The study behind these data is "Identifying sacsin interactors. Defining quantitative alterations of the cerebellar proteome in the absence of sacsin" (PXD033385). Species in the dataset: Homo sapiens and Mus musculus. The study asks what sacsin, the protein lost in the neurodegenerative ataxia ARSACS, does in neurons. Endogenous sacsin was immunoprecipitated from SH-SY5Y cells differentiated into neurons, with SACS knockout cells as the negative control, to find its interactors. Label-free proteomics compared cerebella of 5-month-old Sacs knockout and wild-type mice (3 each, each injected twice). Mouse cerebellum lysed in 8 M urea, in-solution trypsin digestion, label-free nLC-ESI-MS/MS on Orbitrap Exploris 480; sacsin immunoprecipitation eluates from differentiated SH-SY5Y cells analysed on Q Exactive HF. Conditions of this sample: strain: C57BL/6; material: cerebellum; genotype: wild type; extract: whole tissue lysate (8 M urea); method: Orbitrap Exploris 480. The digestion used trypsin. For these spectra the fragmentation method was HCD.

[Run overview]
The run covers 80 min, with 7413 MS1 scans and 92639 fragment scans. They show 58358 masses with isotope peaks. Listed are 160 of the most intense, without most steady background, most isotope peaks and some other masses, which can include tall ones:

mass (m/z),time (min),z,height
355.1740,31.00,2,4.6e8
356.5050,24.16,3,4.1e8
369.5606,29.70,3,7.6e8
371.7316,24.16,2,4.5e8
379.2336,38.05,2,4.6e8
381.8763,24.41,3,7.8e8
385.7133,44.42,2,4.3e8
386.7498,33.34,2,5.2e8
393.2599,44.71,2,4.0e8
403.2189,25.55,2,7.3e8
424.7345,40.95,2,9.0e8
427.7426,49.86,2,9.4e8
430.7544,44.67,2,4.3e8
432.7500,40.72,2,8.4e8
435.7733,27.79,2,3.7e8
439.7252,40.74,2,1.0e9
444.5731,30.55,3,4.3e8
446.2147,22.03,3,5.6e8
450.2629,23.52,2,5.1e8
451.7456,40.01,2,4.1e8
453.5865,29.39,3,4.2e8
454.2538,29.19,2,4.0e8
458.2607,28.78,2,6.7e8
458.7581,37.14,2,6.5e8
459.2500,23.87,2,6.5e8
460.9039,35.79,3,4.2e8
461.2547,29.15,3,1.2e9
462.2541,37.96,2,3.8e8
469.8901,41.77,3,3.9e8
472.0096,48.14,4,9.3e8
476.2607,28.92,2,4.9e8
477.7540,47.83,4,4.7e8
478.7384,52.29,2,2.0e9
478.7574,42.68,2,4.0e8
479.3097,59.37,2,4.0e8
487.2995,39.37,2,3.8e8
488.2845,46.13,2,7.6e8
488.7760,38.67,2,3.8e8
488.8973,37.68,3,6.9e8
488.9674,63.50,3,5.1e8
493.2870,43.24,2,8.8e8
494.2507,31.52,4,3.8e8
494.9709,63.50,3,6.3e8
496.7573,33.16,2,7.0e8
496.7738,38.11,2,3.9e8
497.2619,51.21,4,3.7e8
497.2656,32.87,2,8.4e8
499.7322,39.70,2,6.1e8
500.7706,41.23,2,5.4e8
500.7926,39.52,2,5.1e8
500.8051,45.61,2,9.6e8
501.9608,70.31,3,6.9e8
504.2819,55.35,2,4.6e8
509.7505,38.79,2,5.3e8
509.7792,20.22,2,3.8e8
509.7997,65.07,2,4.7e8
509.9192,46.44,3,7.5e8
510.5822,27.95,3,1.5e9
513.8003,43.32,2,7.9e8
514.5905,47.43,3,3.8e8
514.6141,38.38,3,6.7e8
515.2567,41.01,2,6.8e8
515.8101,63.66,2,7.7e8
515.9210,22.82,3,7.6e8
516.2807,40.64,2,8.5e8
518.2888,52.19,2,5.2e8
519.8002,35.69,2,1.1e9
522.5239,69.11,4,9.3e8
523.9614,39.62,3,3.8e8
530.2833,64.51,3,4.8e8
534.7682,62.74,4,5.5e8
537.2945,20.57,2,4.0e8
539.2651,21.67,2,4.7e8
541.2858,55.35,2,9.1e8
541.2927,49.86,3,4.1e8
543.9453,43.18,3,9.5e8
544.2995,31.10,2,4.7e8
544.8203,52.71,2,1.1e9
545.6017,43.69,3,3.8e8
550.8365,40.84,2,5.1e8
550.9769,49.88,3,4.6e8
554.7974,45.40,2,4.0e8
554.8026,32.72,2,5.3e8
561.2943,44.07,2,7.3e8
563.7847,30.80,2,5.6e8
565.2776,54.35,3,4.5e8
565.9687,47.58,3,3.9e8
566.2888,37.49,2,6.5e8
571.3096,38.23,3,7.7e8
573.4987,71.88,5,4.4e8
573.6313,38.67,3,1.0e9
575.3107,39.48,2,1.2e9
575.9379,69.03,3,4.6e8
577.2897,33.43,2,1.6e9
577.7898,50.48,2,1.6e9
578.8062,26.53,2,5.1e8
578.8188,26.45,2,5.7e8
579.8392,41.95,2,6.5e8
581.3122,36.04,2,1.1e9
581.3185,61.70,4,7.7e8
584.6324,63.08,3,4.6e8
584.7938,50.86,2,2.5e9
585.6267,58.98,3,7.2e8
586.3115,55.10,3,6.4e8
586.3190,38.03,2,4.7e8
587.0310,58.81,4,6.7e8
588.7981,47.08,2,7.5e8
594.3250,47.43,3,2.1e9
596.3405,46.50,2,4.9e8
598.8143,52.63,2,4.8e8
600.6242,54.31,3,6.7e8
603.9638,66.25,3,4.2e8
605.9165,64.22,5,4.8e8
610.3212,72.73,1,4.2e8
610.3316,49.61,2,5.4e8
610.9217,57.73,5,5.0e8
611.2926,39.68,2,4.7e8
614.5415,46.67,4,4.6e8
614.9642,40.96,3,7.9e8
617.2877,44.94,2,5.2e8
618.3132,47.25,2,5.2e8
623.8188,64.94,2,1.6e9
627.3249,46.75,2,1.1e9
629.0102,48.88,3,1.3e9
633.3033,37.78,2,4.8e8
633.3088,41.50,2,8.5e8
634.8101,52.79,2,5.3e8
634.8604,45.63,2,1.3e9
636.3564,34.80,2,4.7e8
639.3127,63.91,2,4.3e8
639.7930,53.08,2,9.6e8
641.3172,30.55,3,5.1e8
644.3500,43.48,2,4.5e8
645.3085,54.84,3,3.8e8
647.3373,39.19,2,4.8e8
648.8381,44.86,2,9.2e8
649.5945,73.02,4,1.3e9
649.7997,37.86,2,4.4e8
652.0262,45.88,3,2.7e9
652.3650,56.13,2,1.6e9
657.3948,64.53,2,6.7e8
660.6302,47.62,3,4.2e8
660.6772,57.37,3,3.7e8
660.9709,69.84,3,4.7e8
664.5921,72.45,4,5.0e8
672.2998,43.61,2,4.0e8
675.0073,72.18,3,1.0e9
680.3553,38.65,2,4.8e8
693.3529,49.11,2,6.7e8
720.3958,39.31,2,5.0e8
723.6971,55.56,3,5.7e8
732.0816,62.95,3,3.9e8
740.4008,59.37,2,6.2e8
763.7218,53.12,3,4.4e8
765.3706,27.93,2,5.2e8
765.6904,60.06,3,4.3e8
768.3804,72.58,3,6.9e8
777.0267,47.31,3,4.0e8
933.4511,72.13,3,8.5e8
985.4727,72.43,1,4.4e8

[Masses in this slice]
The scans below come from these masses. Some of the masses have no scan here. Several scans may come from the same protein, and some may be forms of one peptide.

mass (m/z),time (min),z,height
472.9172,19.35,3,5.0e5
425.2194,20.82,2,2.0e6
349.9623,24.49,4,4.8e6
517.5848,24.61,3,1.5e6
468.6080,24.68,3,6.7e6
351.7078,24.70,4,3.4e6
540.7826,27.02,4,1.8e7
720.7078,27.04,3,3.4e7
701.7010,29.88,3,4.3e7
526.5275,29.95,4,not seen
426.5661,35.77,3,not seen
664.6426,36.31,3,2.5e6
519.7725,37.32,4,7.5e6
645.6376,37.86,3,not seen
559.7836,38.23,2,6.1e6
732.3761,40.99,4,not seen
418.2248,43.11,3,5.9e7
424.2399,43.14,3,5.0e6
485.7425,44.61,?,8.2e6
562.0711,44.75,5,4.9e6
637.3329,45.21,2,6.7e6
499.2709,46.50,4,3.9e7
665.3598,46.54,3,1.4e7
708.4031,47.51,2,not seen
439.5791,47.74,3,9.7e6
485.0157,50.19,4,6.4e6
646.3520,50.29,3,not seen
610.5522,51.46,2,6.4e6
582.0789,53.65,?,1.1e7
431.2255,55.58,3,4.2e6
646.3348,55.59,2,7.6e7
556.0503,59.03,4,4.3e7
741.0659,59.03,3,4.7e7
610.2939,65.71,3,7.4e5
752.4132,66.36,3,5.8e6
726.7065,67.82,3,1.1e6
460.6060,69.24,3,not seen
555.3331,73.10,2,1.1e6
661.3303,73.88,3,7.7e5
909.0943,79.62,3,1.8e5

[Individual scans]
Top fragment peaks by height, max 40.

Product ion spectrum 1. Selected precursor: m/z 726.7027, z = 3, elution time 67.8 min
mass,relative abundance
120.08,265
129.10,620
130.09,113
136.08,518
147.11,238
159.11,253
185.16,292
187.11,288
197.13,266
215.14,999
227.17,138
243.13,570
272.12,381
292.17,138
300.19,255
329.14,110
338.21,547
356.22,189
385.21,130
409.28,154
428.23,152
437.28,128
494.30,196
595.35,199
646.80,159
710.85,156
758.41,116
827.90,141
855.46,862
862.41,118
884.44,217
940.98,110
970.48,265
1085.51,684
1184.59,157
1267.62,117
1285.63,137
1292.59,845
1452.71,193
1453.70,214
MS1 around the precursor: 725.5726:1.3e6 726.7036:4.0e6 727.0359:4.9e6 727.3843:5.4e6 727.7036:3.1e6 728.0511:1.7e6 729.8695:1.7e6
Peak assignments: 120.08 imm(F), 129.10 y1-H2O, 130.09 y1-NH3, 136.08 imm(Y), 147.11 y1, 197.13 y3++, 215.14 a2, 227.17 internal-IL, 243.13 b2, 272.12 internal-VGD, 329.14 internal-GDVG, 338.21 b3-H2O, 356.22 b3, 428.23 y7++, 437.28 b4-H2O, 494.30 y4, 595.35 y5, 758.41 y6, 855.46 y7, 862.41 y16++, 970.48 y8, 1085.51 y9, 1184.59 y10, 1267.62 y11, 1452.71 y13, 1453.70 y13 isotope
Best hit: EILVGDVGQT[Dehydrated]VDDPYTTFVK
Match probability: 60%
Close rivals: EILVGD[Dehydrated]VGQTVDDPYTTFVK [25%]
Protein: Cofilin-1 (Cfl1, P18760), if the peptide is right

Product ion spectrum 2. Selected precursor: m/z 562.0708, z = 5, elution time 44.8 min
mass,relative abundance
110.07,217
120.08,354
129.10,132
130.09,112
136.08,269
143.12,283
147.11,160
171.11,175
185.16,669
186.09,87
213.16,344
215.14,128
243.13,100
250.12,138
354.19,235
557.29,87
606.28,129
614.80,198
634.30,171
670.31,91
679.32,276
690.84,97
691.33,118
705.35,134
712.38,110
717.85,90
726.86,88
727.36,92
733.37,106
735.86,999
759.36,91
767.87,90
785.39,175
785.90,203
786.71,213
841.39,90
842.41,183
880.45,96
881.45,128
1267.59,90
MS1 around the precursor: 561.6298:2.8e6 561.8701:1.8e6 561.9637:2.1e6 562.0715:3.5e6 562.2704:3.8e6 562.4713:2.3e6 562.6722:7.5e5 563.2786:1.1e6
Peak assignments: 110.07 imm(H), 120.08 imm(F), 129.10 y1-H2O, 130.09 y1-NH3, 136.08 imm(Y), 143.12 a2, 147.11 y1, 171.11 b2, 354.19 y6++, 634.30 y11++, 690.84 y12++, 733.37 y19+++, 759.36 y13++, 786.71 y20+++, 1267.59 y11
Best hit: VANYC[Carbamidomethyl]STHLLEHITTNEDFRAADK via the M+1 peak
Match probability: 90%
Protein: Protein phosphatase 1B (Ppm1b, P36993)

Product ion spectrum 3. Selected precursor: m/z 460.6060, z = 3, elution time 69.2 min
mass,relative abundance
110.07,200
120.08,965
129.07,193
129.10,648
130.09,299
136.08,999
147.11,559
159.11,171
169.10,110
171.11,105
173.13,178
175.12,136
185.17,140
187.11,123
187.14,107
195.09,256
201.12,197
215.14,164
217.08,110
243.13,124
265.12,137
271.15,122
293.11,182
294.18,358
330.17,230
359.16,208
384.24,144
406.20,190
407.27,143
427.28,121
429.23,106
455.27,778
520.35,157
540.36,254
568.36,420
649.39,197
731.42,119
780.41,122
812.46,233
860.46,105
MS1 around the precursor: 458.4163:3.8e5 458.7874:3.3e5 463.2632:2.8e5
Peak assignments: 120.08 imm(F), 129.10 y1-H2O, 130.09 y1-NH3, 136.08 imm(Y), 147.11 y1, 215.14 internal-EL-CO, 243.13 internal-EL, 265.12 internal-YE-CO, 271.15 b2, 293.11 internal-YE, 294.18 y2, 384.24 b3, 406.20 internal-IYE, 407.27 y3, 427.28 a4, 455.27 b4, 520.35 y4, 540.36 a5, 568.36 b5, 649.39 y5, 731.42 b6, 812.46 y6, 860.46 b7
Best hit: NRIAIYELLFK
Match probability: 99%
Protein: Small ribosomal subunit protein eS10 (Gm49804, A0A3B2W864)

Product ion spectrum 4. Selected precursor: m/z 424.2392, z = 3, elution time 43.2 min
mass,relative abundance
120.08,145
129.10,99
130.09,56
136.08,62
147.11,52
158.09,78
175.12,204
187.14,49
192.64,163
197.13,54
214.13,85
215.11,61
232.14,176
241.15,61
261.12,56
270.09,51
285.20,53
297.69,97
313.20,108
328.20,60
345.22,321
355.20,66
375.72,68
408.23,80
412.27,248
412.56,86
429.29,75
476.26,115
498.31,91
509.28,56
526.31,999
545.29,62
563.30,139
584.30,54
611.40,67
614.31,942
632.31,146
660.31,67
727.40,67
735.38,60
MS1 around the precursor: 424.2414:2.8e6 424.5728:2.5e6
Peak assignments: 158.09 y1-NH3, 175.12 y1, 214.13 b2, 215.11 y2-NH3, 232.14 y2, 285.20 a3, 313.20 b3, 328.20 y3-NH3, 345.22 y3, 412.27 b4, 476.26 y4, 498.31 a5, 509.28 b5-NH3, 526.31 b5, 545.29 y5-H2O, 563.30 y5, 614.31 y6-H2O, 632.31 y6, 727.40 y7-H2O
Best hit: GRVVNIS[Dehydrated]SMLGR
Match probability: 85%
Close rivals: GRVVNISS[Dehydrated]MLGR [5%]
Protein: D-beta-hydroxybutyrate dehydrogenase, mitochondrial (Bdh1, Q80XN0)

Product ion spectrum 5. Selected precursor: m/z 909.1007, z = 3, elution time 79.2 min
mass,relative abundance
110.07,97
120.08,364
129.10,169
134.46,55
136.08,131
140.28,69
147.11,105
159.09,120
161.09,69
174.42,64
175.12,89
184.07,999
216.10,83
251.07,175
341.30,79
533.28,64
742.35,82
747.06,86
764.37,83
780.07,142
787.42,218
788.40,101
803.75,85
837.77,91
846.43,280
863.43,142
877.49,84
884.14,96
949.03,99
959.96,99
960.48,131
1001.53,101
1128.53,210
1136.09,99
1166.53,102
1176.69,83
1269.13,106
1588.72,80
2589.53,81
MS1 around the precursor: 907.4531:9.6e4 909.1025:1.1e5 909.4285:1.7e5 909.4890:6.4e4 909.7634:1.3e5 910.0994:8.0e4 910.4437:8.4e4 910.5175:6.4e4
Peak assignments: no ion series assigned
Best hit: none found

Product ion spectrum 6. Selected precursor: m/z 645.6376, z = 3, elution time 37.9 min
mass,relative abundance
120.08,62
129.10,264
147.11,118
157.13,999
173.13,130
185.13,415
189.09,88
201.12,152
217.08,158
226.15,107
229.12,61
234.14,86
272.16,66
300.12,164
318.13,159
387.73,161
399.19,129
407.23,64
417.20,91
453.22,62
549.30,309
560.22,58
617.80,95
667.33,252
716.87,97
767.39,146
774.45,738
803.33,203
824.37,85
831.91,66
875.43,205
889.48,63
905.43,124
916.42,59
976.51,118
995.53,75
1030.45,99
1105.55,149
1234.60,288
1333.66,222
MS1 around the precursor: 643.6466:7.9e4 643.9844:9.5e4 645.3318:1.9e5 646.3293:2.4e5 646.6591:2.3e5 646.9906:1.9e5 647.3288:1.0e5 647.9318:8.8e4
Peak assignments: 129.10 y1-H2O, 147.11 y1, 407.23 y3, 453.22 y8++, 803.33 b7, 905.43 y8, 916.42 b8, 1030.45 b9
Best hit: DCDRAIEINPDSAQPYK
Match probability: 85%
Protein: Hsc70-interacting protein (St13, Q99L47) (or a close relative)

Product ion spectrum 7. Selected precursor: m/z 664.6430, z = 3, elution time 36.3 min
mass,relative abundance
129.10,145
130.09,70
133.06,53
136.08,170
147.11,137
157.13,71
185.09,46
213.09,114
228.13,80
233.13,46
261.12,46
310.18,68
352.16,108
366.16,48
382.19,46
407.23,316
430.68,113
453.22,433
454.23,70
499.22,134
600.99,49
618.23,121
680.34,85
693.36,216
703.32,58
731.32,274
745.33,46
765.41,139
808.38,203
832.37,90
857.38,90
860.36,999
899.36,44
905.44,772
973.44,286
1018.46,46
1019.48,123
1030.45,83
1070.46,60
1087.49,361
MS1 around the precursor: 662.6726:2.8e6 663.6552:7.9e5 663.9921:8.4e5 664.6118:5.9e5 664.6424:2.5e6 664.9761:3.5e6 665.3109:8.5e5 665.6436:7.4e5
Relative to scan 6, this peptide measures about 57.02 Da heavier. The peaks in common include that scan's y1, y3, y8 and y8++. Shifted by that mass: scan 6's b7 to 860.36, b8 to 973.44, b9 to 1087.49.
Peak assignments: 129.10 y1-H2O, 130.09 y1-NH3, 136.08 imm(Y), 147.11 y1, 185.09 internal-PD-CO, 213.09 internal-PD, 228.13 internal-IN, 233.13 internal-PY-CO, 261.12 internal-PY, 310.18 y2, 366.16 b6++, 407.23 y3, 430.68 b7++, 453.22 y8++, 454.23 internal-EINP, 499.22 internal-PDSAQ, 618.23 b5, 693.36 y6, 703.32 a6, 731.32 b6, 808.38 y7, 832.37 a7, 860.36 b7, 905.44 y8, 973.44 b8, 1019.48 y9, 1070.46 b9-NH3, 1087.49 b9
Best hit: DC[Carbamidomethyl]DRAIEINPDSAQPYK
Match probability: 99%
Protein: Hsc70-interacting protein (St13, Q99L47) (or a close relative)

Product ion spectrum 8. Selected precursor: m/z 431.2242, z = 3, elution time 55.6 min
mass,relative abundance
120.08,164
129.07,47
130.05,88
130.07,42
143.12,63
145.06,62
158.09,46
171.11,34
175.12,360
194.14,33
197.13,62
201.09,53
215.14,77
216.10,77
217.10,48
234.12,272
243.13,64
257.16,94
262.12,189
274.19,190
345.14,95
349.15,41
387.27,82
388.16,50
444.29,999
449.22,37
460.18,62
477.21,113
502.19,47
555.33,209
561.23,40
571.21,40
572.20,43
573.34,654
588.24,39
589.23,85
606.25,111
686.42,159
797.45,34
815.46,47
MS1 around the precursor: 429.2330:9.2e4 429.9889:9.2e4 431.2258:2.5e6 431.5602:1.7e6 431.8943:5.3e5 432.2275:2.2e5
Peak assignments: 120.08 imm(F), 129.07 internal-GA, 143.12 internal-GL-CO, 145.06 internal-SG, 158.09 y1-NH3, 171.11 internal-GL, 175.12 y1, 194.14 y3++, 201.09 internal-AE, 215.14 internal-EL-CO, 216.10 internal-SGA, 234.12 a2, 243.13 internal-EL, 257.16 y2-NH3, 262.12 b2, 274.19 y2, 345.14 internal-SGAE, 349.15 b3, 387.27 y3, 388.16 b4-H2O, 444.29 y4, 449.22 a5, 460.18 b5-NH3, 477.21 b5, 555.33 y5-H2O, 573.34 y5, 588.24 b6-H2O, 589.23 b6-NH3, 606.25 b6, 686.42 y6, 797.45 y7-H2O, 815.46 y7
Best hit: NFSGAELEGLVR
Match probability: 99%
Protein: Vesicle-fusing ATPase (Nsf, P46460)

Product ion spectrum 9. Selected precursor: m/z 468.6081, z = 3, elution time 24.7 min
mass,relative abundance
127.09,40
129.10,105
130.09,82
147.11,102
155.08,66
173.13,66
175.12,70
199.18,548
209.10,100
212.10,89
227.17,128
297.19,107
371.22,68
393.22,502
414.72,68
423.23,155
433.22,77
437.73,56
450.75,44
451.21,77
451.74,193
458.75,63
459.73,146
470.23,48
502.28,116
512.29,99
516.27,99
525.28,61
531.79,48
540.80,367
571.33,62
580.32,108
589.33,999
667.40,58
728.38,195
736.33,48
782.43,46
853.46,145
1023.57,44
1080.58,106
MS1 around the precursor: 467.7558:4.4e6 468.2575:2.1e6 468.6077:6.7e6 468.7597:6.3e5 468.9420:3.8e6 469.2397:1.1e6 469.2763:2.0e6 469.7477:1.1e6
Peak assignments: 127.09 internal-PG-CO, 129.10 y1-H2O, 130.09 y1-NH3, 147.11 y1, 155.08 internal-PG, 199.18 a2, 212.10 internal-PGG, 227.17 b2, 393.22 y12+++, 512.29 y10++, 531.79 y11-H2O++, 540.80 y11++, 580.32 y12-H2O++, 589.33 y12++, 667.40 y6, 782.43 y7, 853.46 y8, 1023.57 y10, 1080.58 y11
Best hit: IIPGGIADRHGGLK
Match probability: 99%
Protein: Protein lin-7 homolog C (Lin7c, O88952)

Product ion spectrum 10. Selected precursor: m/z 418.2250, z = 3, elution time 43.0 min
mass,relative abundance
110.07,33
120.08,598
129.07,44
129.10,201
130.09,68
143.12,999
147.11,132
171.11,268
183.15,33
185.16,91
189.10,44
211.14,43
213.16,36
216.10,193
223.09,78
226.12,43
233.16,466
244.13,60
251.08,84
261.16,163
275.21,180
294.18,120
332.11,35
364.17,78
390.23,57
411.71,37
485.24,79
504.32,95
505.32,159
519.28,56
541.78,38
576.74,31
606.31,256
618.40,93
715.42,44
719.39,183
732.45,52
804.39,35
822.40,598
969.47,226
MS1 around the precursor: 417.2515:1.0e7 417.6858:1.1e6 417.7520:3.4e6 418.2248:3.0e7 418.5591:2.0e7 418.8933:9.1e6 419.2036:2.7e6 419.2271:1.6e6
Peak assignments: 120.08 imm(F), 129.10 y1-H2O, 130.09 y1-NH3, 143.12 a2, 147.11 y1, 171.11 b2, 185.16 internal-VL-CO, 213.16 internal-VL, 223.09 internal-FC-CO, 233.16 internal-LF-CO, 244.13 internal-DK, 251.08 internal-FC, 261.16 internal-LF, 275.21 y2, 332.11 internal-SED, 364.17 internal-LFC, 390.23 y3, 411.71 y7++, 485.24 y8++, 519.28 y4, 541.78 y9++, 606.31 y5, 719.39 y6, 804.39 y7-H2O, 822.40 y7, 969.47 y8
Best hit: AVLFCLSEDKK
Match probability: 99%
Protein: Cofilin-1 (Cfl1, P18760)

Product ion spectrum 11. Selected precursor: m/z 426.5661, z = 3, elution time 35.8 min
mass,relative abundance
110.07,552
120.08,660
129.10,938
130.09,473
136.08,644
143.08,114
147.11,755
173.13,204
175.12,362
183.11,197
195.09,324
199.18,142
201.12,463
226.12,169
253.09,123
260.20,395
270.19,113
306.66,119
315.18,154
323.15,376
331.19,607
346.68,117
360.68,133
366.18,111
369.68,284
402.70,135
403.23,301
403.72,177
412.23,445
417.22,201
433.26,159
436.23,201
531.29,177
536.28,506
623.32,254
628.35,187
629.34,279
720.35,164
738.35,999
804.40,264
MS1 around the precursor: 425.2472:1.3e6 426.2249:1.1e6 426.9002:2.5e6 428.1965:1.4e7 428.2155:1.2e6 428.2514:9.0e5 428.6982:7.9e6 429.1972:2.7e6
Peak assignments: 110.07 imm(H), 129.10 y1-H2O, 130.09 y1-NH3, 147.11 y1, 195.09 b2, 260.20 y2, 323.15 b3, 402.70 b8++, 436.23 b4, 804.40 b8
Best hit: GHQLLS[Dehydrated]ADVDIK
Match probability: 50%
Close rivals: GHQLLSAD[Dehydrated]VDIK [35%]
Protein: Vesicle-fusing ATPase (Nsf, P46460)

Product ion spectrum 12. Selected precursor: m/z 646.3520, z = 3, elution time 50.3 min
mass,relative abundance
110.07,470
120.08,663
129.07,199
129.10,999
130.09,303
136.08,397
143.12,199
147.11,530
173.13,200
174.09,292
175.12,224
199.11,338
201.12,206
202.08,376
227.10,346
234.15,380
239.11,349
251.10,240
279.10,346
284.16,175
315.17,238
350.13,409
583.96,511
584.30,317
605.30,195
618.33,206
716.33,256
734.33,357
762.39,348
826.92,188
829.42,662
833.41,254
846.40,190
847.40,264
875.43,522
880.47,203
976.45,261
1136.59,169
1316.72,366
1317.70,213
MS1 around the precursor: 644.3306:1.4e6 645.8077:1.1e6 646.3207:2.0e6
Peak assignments: 110.07 imm(H), 120.08 imm(F), 129.10 y1-H2O, 130.09 y1-NH3, 147.11 y1, 239.11 b2, 284.16 internal-PSV, 605.30 b12++, 1316.72 y12
Best hit: THPSVVPGCIAFSLPQRK
Match probability: 30%
Protein: Vesicle-fusing ATPase (Nsf, P46460), if the peptide is right

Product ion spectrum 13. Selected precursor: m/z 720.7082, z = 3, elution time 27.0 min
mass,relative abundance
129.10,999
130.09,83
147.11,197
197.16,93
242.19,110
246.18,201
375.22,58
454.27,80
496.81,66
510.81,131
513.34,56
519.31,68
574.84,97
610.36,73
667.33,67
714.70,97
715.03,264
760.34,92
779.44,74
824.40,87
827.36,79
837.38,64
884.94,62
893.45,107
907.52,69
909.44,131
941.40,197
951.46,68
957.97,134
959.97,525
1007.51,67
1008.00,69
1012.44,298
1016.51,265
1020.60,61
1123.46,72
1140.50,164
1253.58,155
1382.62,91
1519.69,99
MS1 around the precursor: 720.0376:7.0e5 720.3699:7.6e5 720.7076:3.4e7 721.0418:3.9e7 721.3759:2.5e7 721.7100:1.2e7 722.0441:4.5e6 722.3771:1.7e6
Peak assignments: 129.10 y1-H2O, 130.09 y1-NH3, 147.11 y1, 242.19 b2, 246.18 y2, 375.22 y3, 454.27 b8++, 510.81 b9++, 513.34 b5, 574.84 b10++, 610.36 b11++, 667.33 y5, 714.70 p-H2O+++, 715.03 p-NH3+++, 760.34 y12++, 824.40 y13++, 827.36 y6, 884.94 b15-NH3++, 893.45 b15++, 907.52 b8, 909.44 y15++, 941.40 y7, 951.46 y16-NH3++, 957.97 b16++, 959.97 y16++, 1007.51 b17++, 1008.00 y17-NH3++, 1012.44 y8, 1016.51 y17++, 1123.46 y9-NH3, 1140.50 y9, 1253.58 y10, 1382.62 y11, 1519.69 y12
Best hit: KLTGIKHELQANC[Carbamidomethyl]YEEVK
Match probability: 99%
Protein: Cofilin-1 (Cfl1, P18760)

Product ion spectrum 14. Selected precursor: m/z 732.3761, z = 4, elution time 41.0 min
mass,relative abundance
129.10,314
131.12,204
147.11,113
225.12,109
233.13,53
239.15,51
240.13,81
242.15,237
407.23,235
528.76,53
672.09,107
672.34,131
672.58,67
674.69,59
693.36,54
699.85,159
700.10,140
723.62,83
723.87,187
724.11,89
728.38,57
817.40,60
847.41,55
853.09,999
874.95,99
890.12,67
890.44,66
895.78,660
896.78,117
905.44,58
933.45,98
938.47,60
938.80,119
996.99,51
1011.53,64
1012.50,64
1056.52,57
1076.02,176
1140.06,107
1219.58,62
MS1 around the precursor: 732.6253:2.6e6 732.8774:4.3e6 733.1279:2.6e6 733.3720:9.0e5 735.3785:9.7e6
Against scan 7, this peptide measures about 934.57 Da heavier. Shared peaks include scan 7's y1, y3, y6 and y8.
Peak assignments: 129.10 y1-H2O, 147.11 y1, 225.12 b2-NH3, 242.15 b2, 407.23 y3, 672.09 y24++++, 672.34 y24++++ isotope, 672.58 y24++++ 2nd isotope, 674.69 b18+++, 693.36 y6, 853.09 y23+++, 895.78 y24+++, 905.44 y8, 938.47 y25+++, 938.80 y25+++ isotope, 1011.53 b18++
Best hit: LQKPNAAIRDCDRAIEINPDSAQPYK
Match probability: 90%
Protein: Hsc70-interacting protein (St13, Q99L47) (or a close relative)

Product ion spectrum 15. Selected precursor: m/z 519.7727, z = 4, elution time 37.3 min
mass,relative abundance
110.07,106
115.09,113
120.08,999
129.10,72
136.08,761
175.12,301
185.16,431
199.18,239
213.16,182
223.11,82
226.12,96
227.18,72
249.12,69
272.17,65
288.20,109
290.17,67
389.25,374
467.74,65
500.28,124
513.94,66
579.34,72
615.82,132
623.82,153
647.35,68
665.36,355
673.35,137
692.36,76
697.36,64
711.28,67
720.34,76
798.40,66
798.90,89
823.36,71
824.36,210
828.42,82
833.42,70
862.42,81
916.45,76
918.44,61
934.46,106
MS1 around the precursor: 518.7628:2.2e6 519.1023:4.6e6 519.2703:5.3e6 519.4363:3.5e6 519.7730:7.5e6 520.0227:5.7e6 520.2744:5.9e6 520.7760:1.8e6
Peak assignments: 110.07 imm(H), 120.08 imm(F), 136.08 imm(Y), 175.12 y1, 185.16 a2, 213.16 b2, 288.20 y2, 389.25 y3, 500.28 y4-H2O, 615.82 b11-H2O++, 647.35 y5-H2O, 665.36 y5, 697.36 b12-H2O++, 828.42 y6
Best hit: VLQC[Carbamidomethyl]HKPVQASYFETLR
Match probability: 90%
Protein: Small ribosomal subunit protein eS10 (Gm49804, A0A3B2W864)

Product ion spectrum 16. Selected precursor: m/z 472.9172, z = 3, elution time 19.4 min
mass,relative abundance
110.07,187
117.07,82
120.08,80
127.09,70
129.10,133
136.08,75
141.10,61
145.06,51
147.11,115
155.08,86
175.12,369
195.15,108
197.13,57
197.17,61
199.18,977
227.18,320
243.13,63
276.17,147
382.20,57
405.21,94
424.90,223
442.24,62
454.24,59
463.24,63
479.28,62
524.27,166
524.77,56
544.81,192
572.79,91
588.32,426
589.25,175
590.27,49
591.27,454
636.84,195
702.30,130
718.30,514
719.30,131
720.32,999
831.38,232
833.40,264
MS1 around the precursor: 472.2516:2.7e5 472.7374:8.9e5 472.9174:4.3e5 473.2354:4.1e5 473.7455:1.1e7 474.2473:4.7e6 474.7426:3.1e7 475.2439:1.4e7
Peak assignments: 117.07 a2, 129.10 y1-H2O, 145.06 b2, 147.11 y1, 424.90 y11+++, 479.28 y8++, 544.81 y9++, 588.32 y10++, 636.84 y11++
Best hit: SGPSMSSLRPNRK
Match probability: 90%
Protein: Isoform 3 of Elongation factor 1-delta (Eef1d, P57776-3) (or a close relative)
Probably mixed in: LLEGEETR/2 at m/z 473.74, with 175.12 y1, 227.18 b2, 276.17 y2, 405.21 y3, 591.27 y5, 720.32 y6, 833.40 y7

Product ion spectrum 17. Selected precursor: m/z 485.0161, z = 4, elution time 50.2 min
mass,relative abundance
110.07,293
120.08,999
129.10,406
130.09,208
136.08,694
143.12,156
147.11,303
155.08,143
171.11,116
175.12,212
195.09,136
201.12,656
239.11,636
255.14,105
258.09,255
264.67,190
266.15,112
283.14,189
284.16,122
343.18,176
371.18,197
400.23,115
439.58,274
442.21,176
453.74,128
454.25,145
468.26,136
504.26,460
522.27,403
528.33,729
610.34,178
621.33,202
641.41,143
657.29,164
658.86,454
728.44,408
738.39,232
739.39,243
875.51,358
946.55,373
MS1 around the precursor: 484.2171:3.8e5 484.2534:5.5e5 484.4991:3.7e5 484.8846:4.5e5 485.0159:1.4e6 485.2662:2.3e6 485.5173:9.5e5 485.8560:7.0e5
Peak assignments: 110.07 imm(H), 120.08 imm(F), 129.10 y1-H2O, 130.09 y1-NH3, 147.11 y1, 155.08 internal-PG, 201.12 internal-SL, 239.11 b2, 258.09 internal-PGC, 264.67 y4++, 266.15 internal-PSV-H2O, 284.16 internal-PSV, 371.18 internal-PGCI, 439.58 y12+++, 442.21 internal-PGCIA, 504.26 b5-H2O, 522.27 b5, 528.33 y4, 610.34 y11++, 621.33 b6, 641.41 y5, 658.86 y12++, 728.44 y6, 875.51 y7, 946.55 y8
Best hit: THPSVVPGCIAFSLPQRK
Match probability: 99%
Protein: Vesicle-fusing ATPase (Nsf, P46460)

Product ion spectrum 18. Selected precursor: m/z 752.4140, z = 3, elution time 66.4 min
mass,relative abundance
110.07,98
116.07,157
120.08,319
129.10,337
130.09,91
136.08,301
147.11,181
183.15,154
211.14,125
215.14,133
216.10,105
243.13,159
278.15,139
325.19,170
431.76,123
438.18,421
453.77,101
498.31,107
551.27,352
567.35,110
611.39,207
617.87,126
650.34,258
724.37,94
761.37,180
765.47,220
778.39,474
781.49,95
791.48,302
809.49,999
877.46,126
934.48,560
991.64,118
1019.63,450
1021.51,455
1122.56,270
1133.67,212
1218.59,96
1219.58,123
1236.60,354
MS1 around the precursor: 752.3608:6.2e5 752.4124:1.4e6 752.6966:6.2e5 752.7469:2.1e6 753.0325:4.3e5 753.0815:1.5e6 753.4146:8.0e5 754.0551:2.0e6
Peak assignments: 129.10 y1-H2O, 130.09 y1-NH3, 147.11 y1, 183.15 internal-IP-CO, 211.14 internal-IP, 215.14 a2, 216.10 internal-NT, 243.13 b2, 278.15 y2, 325.19 internal-PLN, 438.18 y3, 453.77 b8++, 498.31 b4, 551.27 y4, 567.35 b10++, 611.39 b5, 617.87 b11++, 650.34 y5, 761.37 y6-NH3, 778.39 y6, 781.49 a7, 791.48 b7-H2O, 809.49 b7, 877.46 y7, 934.48 y8, 1019.63 b9, 1021.51 y9, 1122.56 y10, 1133.67 b10, 1218.59 y11-H2O, 1219.58 y11-NH3, 1236.60 y11
Best hit: IEVRIPTPLNTSGVQVIC[Carbamidomethyl]MK
Match probability: 99%
Protein: AP-2 complex subunit mu (Ap2m1, P84091)

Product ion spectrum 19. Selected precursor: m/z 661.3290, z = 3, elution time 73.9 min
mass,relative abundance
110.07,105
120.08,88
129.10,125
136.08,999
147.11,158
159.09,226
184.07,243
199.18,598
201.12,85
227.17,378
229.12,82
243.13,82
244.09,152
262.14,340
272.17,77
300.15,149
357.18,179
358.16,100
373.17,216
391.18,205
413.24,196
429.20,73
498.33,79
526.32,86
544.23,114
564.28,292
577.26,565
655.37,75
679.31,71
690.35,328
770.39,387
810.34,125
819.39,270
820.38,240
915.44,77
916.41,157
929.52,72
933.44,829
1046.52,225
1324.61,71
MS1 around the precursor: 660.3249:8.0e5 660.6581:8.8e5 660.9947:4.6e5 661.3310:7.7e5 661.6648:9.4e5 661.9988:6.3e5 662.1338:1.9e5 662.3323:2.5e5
Peak assignments: 136.08 imm(Y), 199.18 a2, 227.17 b2, 564.28 y4, 679.31 y5, 810.34 y6
Best hit: LLMLIEMSLQMDPEYR
Match probability: 90%
Protein: Vesicle-fusing ATPase (Nsf, P46460)

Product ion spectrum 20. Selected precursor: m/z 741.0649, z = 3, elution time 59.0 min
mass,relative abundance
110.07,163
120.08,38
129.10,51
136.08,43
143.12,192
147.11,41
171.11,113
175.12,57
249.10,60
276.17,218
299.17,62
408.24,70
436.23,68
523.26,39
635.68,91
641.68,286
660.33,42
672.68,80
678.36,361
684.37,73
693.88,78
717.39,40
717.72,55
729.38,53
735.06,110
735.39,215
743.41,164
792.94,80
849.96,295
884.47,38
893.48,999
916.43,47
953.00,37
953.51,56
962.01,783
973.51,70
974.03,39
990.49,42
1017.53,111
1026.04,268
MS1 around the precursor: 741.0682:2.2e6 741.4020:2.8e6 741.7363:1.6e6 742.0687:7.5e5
Peak assignments: 110.07 imm(H), 143.12 a2, 171.11 b2, 175.12 y1, 276.17 y2, 299.17 b3, 408.24 a4, 436.23 b4, 523.26 b5, 641.68 y16+++, 684.37 y17+++, 693.88 y11++, 717.39 y18+++, 735.06 p-H2O+++, 735.39 p-NH3+++, 743.41 y12++, 792.94 y13++, 849.96 y14++, 884.47 y15-H2O++, 893.48 y15++, 916.43 y7-NH3, 953.00 y16-H2O++, 953.51 y16-NH3++, 962.01 y16++, 973.51 b17++, 1017.53 y17-NH3++, 1026.04 y17++
Best hit: AVQHSNVVINLIGREWETR
Match probability: 99%
Protein: NADH dehydrogenase [ubiquinone] 1 alpha subcomplex subunit 9, mitochondrial (Ndufa9, Q9DC69)

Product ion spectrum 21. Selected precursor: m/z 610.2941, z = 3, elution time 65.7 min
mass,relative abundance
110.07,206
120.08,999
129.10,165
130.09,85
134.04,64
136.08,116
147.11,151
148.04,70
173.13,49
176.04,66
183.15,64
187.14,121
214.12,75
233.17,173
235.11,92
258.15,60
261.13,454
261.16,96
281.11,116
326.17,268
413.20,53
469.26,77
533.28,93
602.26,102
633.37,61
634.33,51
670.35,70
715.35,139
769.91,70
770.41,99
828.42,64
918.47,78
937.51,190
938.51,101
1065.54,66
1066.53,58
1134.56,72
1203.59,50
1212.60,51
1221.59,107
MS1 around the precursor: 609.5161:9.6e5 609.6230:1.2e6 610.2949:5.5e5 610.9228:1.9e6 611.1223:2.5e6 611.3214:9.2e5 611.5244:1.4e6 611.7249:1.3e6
Peak assignments: 120.08 imm(F), 134.04 y1, 233.17 a2, 261.16 b2, 281.11 y2, 326.17 internal-PLD, 413.20 internal-SPLD, 1134.56 b10, 1203.59 b11-H2O, 1221.59 b11
Best hit: FLALM[Oxidation]REEGASPLDFD via the M+2 peak
Match probability: 80%
Protein: Vesicle-fusing ATPase (Nsf, P46460), if the peptide is right

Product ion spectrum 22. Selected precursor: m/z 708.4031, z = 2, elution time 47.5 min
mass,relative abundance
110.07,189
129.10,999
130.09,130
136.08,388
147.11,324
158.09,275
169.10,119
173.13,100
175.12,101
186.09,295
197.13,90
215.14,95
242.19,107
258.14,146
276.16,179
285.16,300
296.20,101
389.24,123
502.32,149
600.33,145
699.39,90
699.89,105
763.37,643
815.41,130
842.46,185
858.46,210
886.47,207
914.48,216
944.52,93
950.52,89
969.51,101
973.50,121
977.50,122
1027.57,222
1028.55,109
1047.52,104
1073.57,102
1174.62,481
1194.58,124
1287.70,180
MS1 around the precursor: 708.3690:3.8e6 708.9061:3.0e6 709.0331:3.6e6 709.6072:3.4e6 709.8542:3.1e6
Peak assignments: 129.10 y1-H2O, 130.09 y1-NH3, 147.11 y1, 242.19 b2, 258.14 y2-H2O, 276.16 y2, 389.24 y3, 502.32 y4, 699.39 p-H2O++, 699.89 p-NH3++, 815.41 b7, 914.48 b8, 944.52 y8, 1027.57 b9, 1073.57 y9, 1174.62 y10, 1287.70 y11
Best hit: KLTEDDLVLLEK
Match probability: 99%
Protein: Phospholipase A-2-activating protein (Plaa, P27612)

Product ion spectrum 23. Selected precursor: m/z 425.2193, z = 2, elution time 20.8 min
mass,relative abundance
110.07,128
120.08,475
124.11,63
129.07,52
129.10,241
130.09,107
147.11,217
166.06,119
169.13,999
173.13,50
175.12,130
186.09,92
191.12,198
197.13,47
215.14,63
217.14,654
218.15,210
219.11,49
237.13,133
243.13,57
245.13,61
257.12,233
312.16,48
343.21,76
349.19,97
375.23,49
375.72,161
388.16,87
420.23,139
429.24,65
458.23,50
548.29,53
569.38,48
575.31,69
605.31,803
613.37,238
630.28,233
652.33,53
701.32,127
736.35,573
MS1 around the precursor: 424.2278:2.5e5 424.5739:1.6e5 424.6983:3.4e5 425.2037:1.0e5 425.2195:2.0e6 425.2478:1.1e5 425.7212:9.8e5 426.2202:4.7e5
Peak assignments: 129.10 y1-H2O, 130.09 y1-NH3, 147.11 y1, 217.14 a2, 218.15 y2, 245.13 b2, 257.12 internal-GQA, 349.19 y3, 388.16 internal-MGQA, 420.23 y4, 548.29 y5, 605.31 y6, 736.35 y7
Best hit: LMGQAMAK
Match probability: 99%
Protein: Nitric oxide synthase 1 (Nos1, Q9Z0J4)

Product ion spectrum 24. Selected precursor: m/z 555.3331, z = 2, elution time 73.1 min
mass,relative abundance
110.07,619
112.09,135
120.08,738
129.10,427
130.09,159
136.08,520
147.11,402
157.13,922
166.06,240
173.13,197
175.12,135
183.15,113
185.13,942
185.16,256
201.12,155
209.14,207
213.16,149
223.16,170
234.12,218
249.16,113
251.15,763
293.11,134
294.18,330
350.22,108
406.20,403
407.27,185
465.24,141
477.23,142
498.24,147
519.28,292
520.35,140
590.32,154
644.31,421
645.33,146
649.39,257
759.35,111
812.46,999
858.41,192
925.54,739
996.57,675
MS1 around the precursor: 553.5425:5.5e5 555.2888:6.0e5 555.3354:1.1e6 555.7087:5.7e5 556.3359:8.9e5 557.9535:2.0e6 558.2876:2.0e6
Relative to scan 3, the neutral mass is about 270.14 Da lighter. Recurring here: scan 3's y1, y2, y3, y4, y5 and y6. Shifted by that mass: scan 3's b4 to 185.13 (b2 here), b7 to 590.32 (b5 here).
Peak assignments: 120.08 imm(F), 129.10 y1-H2O, 130.09 y1-NH3, 136.08 imm(Y), 147.11 y1, 157.13 a2, 185.13 b2, 293.11 internal-YE, 294.18 y2, 406.20 internal-IYE, 407.27 y3, 519.28 internal-IYEL, 520.35 y4, 590.32 b5, 649.39 y5, 812.46 y6, 925.54 y7, 996.57 y8
Best hit: IAIYELLFK
Match probability: 99%
Protein: Small ribosomal subunit protein eS10 (Gm49804, A0A3B2W864)

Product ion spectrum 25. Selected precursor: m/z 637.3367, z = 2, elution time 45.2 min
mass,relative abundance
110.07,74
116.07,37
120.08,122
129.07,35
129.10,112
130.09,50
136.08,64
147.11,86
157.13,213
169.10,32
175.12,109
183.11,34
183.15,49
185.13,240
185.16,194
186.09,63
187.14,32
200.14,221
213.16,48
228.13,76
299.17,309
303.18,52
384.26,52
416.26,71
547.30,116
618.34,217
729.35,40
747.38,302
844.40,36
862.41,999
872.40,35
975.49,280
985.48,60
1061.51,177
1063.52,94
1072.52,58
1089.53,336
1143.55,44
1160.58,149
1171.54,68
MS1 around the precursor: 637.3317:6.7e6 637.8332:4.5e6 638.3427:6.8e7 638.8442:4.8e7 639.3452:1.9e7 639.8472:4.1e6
Peak assignments: 157.13 a2, 175.12 y1, 185.13 b2, 186.09 internal-AN, 200.14 internal-NI-CO, 228.13 internal-NI, 299.17 b3, 303.18 y2, 416.26 y3, 547.30 y4, 618.34 y5, 747.38 y6, 844.40 y7-H2O, 862.41 y7, 975.49 y8, 1072.52 y9-NH3, 1089.53 y9, 1143.55 y10-NH3, 1160.58 y10
Best hit: LANIDEAMLQR
Match probability: 90%
Protein: Arginine--tRNA ligase, cytoplasmic (Rars1, Q9D0I9)

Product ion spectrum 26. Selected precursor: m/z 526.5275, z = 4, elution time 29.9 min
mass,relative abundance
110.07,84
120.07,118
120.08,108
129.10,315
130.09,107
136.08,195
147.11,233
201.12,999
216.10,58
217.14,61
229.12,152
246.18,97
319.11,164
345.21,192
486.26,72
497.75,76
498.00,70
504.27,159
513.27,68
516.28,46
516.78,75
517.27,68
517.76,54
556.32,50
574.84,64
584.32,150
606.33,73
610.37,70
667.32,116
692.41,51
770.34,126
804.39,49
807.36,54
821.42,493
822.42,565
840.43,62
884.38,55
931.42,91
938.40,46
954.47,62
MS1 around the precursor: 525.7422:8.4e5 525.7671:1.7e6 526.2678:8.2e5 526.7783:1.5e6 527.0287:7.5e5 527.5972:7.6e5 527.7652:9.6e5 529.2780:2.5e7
Relative to scan 13, this peptide measures about 57.02 Da lighter. Recurring here: that scan's b10++, b11++, y1 and y2. Moved by the same mass: that scan's y6 to 770.34, y7 to 884.38.
Peak assignments: 110.07 imm(H), 129.10 y1-H2O, 130.09 y1-NH3, 136.08 imm(Y), 147.11 y1, 246.18 y2, 486.26 y4-H2O, 504.27 y4, 574.84 b10++, 610.37 b11++, 770.34 y6, 884.38 y7, 938.40 y8-NH3
Best hit: KLTGIKHELQANCYEEVK
Match probability: 90%
Protein: Cofilin-1 (Cfl1, P18760)

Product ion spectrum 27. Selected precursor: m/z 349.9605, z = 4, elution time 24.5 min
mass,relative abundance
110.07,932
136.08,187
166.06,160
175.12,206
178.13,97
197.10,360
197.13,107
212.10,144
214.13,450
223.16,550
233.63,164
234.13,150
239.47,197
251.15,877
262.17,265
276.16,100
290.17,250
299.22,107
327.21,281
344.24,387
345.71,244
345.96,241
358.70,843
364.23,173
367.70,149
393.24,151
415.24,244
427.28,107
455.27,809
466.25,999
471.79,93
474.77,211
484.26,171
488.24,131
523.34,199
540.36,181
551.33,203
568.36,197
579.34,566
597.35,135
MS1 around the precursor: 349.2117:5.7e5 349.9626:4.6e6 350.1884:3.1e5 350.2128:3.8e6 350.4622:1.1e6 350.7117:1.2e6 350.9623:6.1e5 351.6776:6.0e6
Peak assignments: no ion series assigned
Best hit: unknown

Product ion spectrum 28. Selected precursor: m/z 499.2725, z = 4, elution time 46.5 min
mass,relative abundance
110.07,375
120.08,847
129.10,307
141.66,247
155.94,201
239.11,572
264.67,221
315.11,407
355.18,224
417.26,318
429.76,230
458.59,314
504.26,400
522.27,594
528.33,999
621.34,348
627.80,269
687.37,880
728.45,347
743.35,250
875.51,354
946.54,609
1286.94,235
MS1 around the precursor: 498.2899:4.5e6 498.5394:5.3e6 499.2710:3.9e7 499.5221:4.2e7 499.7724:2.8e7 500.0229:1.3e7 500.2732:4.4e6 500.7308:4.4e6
Compared with scan 17, the neutral mass is about 57.03 Da heavier. Shared peaks include that scan's b2, b5, b6, y4, y4++, y6, y7 and y8. Shifted by that mass, divided by the ion's charge: that scan's y12++ to 687.37, y12+++ to 458.59.
Peak assignments: 110.07 imm(H), 120.08 imm(F), 129.10 y1-H2O, 239.11 b2, 264.67 y4++, 315.11 internal-PGC[Carbamidomethyl], 458.59 y12+++, 504.26 b5-H2O, 522.27 b5, 528.33 y4, 621.34 b6, 687.37 y12++, 728.45 y6, 875.51 y7, 946.54 y8
Best hit: THPSVVPGC[Carbamidomethyl]IAFSLPQRK
Match probability: 90%
Protein: Vesicle-fusing ATPase (Nsf, P46460)

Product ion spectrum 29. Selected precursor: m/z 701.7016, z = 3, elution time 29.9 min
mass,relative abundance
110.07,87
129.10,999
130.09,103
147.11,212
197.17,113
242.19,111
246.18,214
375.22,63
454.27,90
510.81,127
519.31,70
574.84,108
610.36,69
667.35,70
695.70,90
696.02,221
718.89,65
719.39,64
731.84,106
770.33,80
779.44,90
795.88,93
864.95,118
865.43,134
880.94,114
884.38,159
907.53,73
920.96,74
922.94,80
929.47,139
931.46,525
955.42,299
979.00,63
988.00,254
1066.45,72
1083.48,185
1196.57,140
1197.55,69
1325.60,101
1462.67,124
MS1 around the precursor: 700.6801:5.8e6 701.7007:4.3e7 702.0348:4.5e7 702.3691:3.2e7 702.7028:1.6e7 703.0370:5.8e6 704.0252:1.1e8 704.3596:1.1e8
Same neutral mass as scan 26, at another charge and at about the same time. Shared peaks include scan 26's b10++, b11++, y1, y2, y6 and y7.
Peak assignments: 110.07 imm(H), 129.10 y1-H2O, 130.09 y1-NH3, 147.11 y1, 242.19 b2, 246.18 y2, 375.22 y3, 454.27 b8++, 510.81 b9++, 574.84 b10++, 610.36 b11++, 695.70 p-H2O+++, 696.02 p-NH3+++, 718.89 b13++, 731.84 y12++, 770.33 y6, 795.88 y13++, 864.95 b15++, 880.94 y15++, 884.38 y7, 907.53 b8, 920.96 b16-NH3++, 922.94 y16-NH3++, 929.47 b16++, 931.46 y16++, 955.42 y8, 979.00 b17++, 988.00 y17++, 1066.45 y9-NH3, 1083.48 y9, 1196.57 y10, 1325.60 y11, 1462.67 y12
Best hit: KLTGIKHELQANCYEEVK
Match probability: 99%
Protein: Cofilin-1 (Cfl1, P18760)

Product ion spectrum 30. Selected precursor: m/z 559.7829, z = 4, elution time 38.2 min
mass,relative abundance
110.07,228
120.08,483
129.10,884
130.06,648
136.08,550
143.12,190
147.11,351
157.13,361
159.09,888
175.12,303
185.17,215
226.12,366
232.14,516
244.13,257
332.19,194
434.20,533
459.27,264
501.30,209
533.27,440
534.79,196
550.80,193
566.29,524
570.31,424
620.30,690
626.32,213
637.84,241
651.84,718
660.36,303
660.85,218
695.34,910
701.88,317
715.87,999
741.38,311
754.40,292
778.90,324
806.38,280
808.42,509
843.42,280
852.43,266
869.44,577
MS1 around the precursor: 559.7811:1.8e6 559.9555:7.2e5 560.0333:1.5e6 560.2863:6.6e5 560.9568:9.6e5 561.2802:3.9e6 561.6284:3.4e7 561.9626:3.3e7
Peak assignments: 136.08 imm(Y), 159.09 imm(W), 175.12 y1, 232.14 y2, 434.20 y4, 533.27 y5, 534.79 b9++, 570.31 b10++, 620.30 y6, 651.84 b11++, 715.87 b12++, 806.38 y7, 843.42 b14-H2O++, 852.43 b14++
Best hit: LIRDGERVEAYQWSVSDGR
Match probability: 99%
Protein: Phospholipase A-2-activating protein (Plaa, P27612)

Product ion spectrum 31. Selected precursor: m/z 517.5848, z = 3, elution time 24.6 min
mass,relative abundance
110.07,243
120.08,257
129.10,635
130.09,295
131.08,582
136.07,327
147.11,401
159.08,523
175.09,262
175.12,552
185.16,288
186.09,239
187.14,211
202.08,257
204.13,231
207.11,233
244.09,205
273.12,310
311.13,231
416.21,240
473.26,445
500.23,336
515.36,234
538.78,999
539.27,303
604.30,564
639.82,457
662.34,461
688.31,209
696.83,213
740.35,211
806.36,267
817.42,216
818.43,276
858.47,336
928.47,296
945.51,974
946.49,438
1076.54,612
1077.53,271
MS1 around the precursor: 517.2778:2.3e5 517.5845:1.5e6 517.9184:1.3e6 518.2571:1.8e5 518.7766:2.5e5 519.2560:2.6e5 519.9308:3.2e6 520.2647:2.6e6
Peak assignments: 129.10 y1-H2O, 130.09 y1-NH3, 131.08 a2, 147.11 y1, 159.08 b2, 186.09 internal-NA, 202.08 internal-SN, 273.12 b3, 473.26 y8++, 515.36 y4, 538.78 y9++, 604.30 y10++, 639.82 y11++, 688.31 y12-NH3++, 696.83 y12++, 740.35 y13++, 858.47 y7, 928.47 y8-NH3, 945.51 y8, 1076.54 y9
Best hit: ASNAMMSNNDLVRK
Match probability: 99%
Protein: Tropomodulin-1 (Tmod1, P49813)

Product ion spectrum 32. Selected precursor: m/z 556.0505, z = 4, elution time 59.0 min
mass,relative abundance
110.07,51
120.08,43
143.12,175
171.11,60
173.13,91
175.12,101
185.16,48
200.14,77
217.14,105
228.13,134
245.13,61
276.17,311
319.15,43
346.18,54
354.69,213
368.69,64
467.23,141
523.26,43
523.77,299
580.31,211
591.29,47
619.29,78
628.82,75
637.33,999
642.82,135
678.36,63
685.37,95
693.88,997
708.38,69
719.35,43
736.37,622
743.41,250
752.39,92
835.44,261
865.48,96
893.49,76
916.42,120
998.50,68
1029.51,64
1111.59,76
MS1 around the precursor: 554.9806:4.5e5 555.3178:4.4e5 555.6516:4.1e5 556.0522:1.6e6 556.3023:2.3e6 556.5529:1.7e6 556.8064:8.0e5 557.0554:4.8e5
The same neutral mass as scan 20, in a different charge state and at about the same time. Shared peaks include scan 20's b2, b5, y1, y2, y11++, y12++ and y15++.
Peak assignments: 110.07 imm(H), 143.12 a2, 171.11 b2, 175.12 y1, 200.14 internal-VQ-CO, 228.13 internal-VQ, 276.17 y2, 319.15 b6++, 368.69 b7++, 467.23 y7++, 523.26 b5, 523.77 y8++, 580.31 y9++, 591.29 y4, 619.29 b6-H2O, 628.82 y10-NH3++, 637.33 y10++, 685.37 y11-NH3++, 693.88 y11++, 708.38 a7, 719.35 b7-NH3, 736.37 b7, 743.41 y12++, 835.44 b8, 893.49 y15++, 916.42 y7-NH3, 1029.51 y8-NH3
Best hit: AVQHSNVVINLIGREWETR
Match probability: 99%
Protein: NADH dehydrogenase [ubiquinone] 1 alpha subcomplex subunit 9, mitochondrial (Ndufa9, Q9DC69)

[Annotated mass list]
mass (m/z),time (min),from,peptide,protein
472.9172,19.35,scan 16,SGPSMSSLRPNRK,Eef1d (or a close relative)
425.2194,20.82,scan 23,LMGQAMAK,Nos1
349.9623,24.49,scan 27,no label,-
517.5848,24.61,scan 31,ASNAMMSNNDLVRK,Tmod1
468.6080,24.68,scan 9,IIPGGIADRHGGLK,Lin7c
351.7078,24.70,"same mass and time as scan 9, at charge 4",IIPGGIADRHGGLK,Lin7c
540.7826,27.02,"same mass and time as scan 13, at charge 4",KLTGIKHELQANC[Carbamidomethyl]YEEVK,Cfl1
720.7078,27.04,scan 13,KLTGIKHELQANC[Carbamidomethyl]YEEVK,Cfl1
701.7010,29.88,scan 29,KLTGIKHELQANCYEEVK,Cfl1
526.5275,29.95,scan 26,KLTGIKHELQANCYEEVK,Cfl1
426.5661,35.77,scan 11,GHQLLS[Dehydrated]ADVDIK (site uncertain),Nsf
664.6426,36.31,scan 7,DC[Carbamidomethyl]DRAIEINPDSAQPYK,St13 (or a close relative)
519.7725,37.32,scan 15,VLQC[Carbamidomethyl]HKPVQASYFETLR,Small ribosomal subunit protein eS10 (A0A3B2W864)
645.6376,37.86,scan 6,DCDRAIEINPDSAQPYK,St13 (or a close relative)
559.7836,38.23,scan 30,LIRDGERVEAYQWSVSDGR,Plaa
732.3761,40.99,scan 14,LQKPNAAIRDCDRAIEINPDSAQPYK,St13 (or a close relative)
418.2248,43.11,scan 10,AVLFCLSEDKK,Cfl1
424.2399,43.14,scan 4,GRVVNIS[Dehydrated]SMLGR (site uncertain),Bdh1
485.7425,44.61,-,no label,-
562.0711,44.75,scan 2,VANYC[Carbamidomethyl]STHLLEHITTNEDFRAADK via the M+1 peak,Ppm1b
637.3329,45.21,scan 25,LANIDEAMLQR,Rars1
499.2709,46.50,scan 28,THPSVVPGC[Carbamidomethyl]IAFSLPQRK,Nsf
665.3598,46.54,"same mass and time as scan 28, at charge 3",THPSVVPGC[Carbamidomethyl]IAFSLPQRK,Nsf
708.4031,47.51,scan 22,KLTEDDLVLLEK,Plaa
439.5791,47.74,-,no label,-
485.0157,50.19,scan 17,THPSVVPGCIAFSLPQRK,Nsf
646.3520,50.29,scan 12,THPSVVPGCIAFSLPQRK (only a guess),"Nsf, if the peptide is right"
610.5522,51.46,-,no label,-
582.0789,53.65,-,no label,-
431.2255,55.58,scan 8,NFSGAELEGLVR,Nsf
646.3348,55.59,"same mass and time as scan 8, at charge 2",NFSGAELEGLVR,Nsf
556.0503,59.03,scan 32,AVQHSNVVINLIGREWETR,Ndufa9
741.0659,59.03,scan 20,AVQHSNVVINLIGREWETR,Ndufa9
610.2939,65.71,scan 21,FLALM[Oxidation]REEGASPLDFD via the M+2 peak (uncertain),"Nsf, if the peptide is right"
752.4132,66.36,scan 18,IEVRIPTPLNTSGVQVIC[Carbamidomethyl]MK,Ap2m1
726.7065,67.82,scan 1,EILVGDVGQT[Dehydrated]VDDPYTTFVK (uncertain),"Cfl1, if the peptide is right"
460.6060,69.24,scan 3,NRIAIYELLFK,Small ribosomal subunit protein eS10 (A0A3B2W864)
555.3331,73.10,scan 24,IAIYELLFK,Small ribosomal subunit protein eS10 (A0A3B2W864)
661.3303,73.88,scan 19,LLMLIEMSLQMDPEYR,Nsf
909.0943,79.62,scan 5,no label,-

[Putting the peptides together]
- Scans 3, 15 and 24: 3 peptides of Small ribosomal subunit protein eS10 (Gm49804, A0A3B2W864). These scans cover residues 7-17 and 247-263 of its 287 residues.
- Scans 6, 7 and 14: 2 peptides of Hsc70-interacting protein (St13, Q99L47). These scans cover residues 160-185 of its 371 residues. Each could also come from a close relative.
- Scans 8, 11, 17, 19 and 28: 4 peptides of Vesicle-fusing ATPase (Nsf, P46460). These scans cover residues 51-68, 416-427, 435-446 and 710-725 of its 744 residues. Scans 12 and 21 may belong here too.
- Scans 10, 13, 26 and 29: 2 peptides of Cofilin-1 (Cfl1, P18760). These scans cover residues 35-45 and 127-144 of its 166 residues. Scan 1 may belong here too.
- Scans 22 and 30: 2 peptides of Phospholipase A-2-activating protein (Plaa, P27612). These scans cover residues 355-373 and 567-578 of its 794 residues.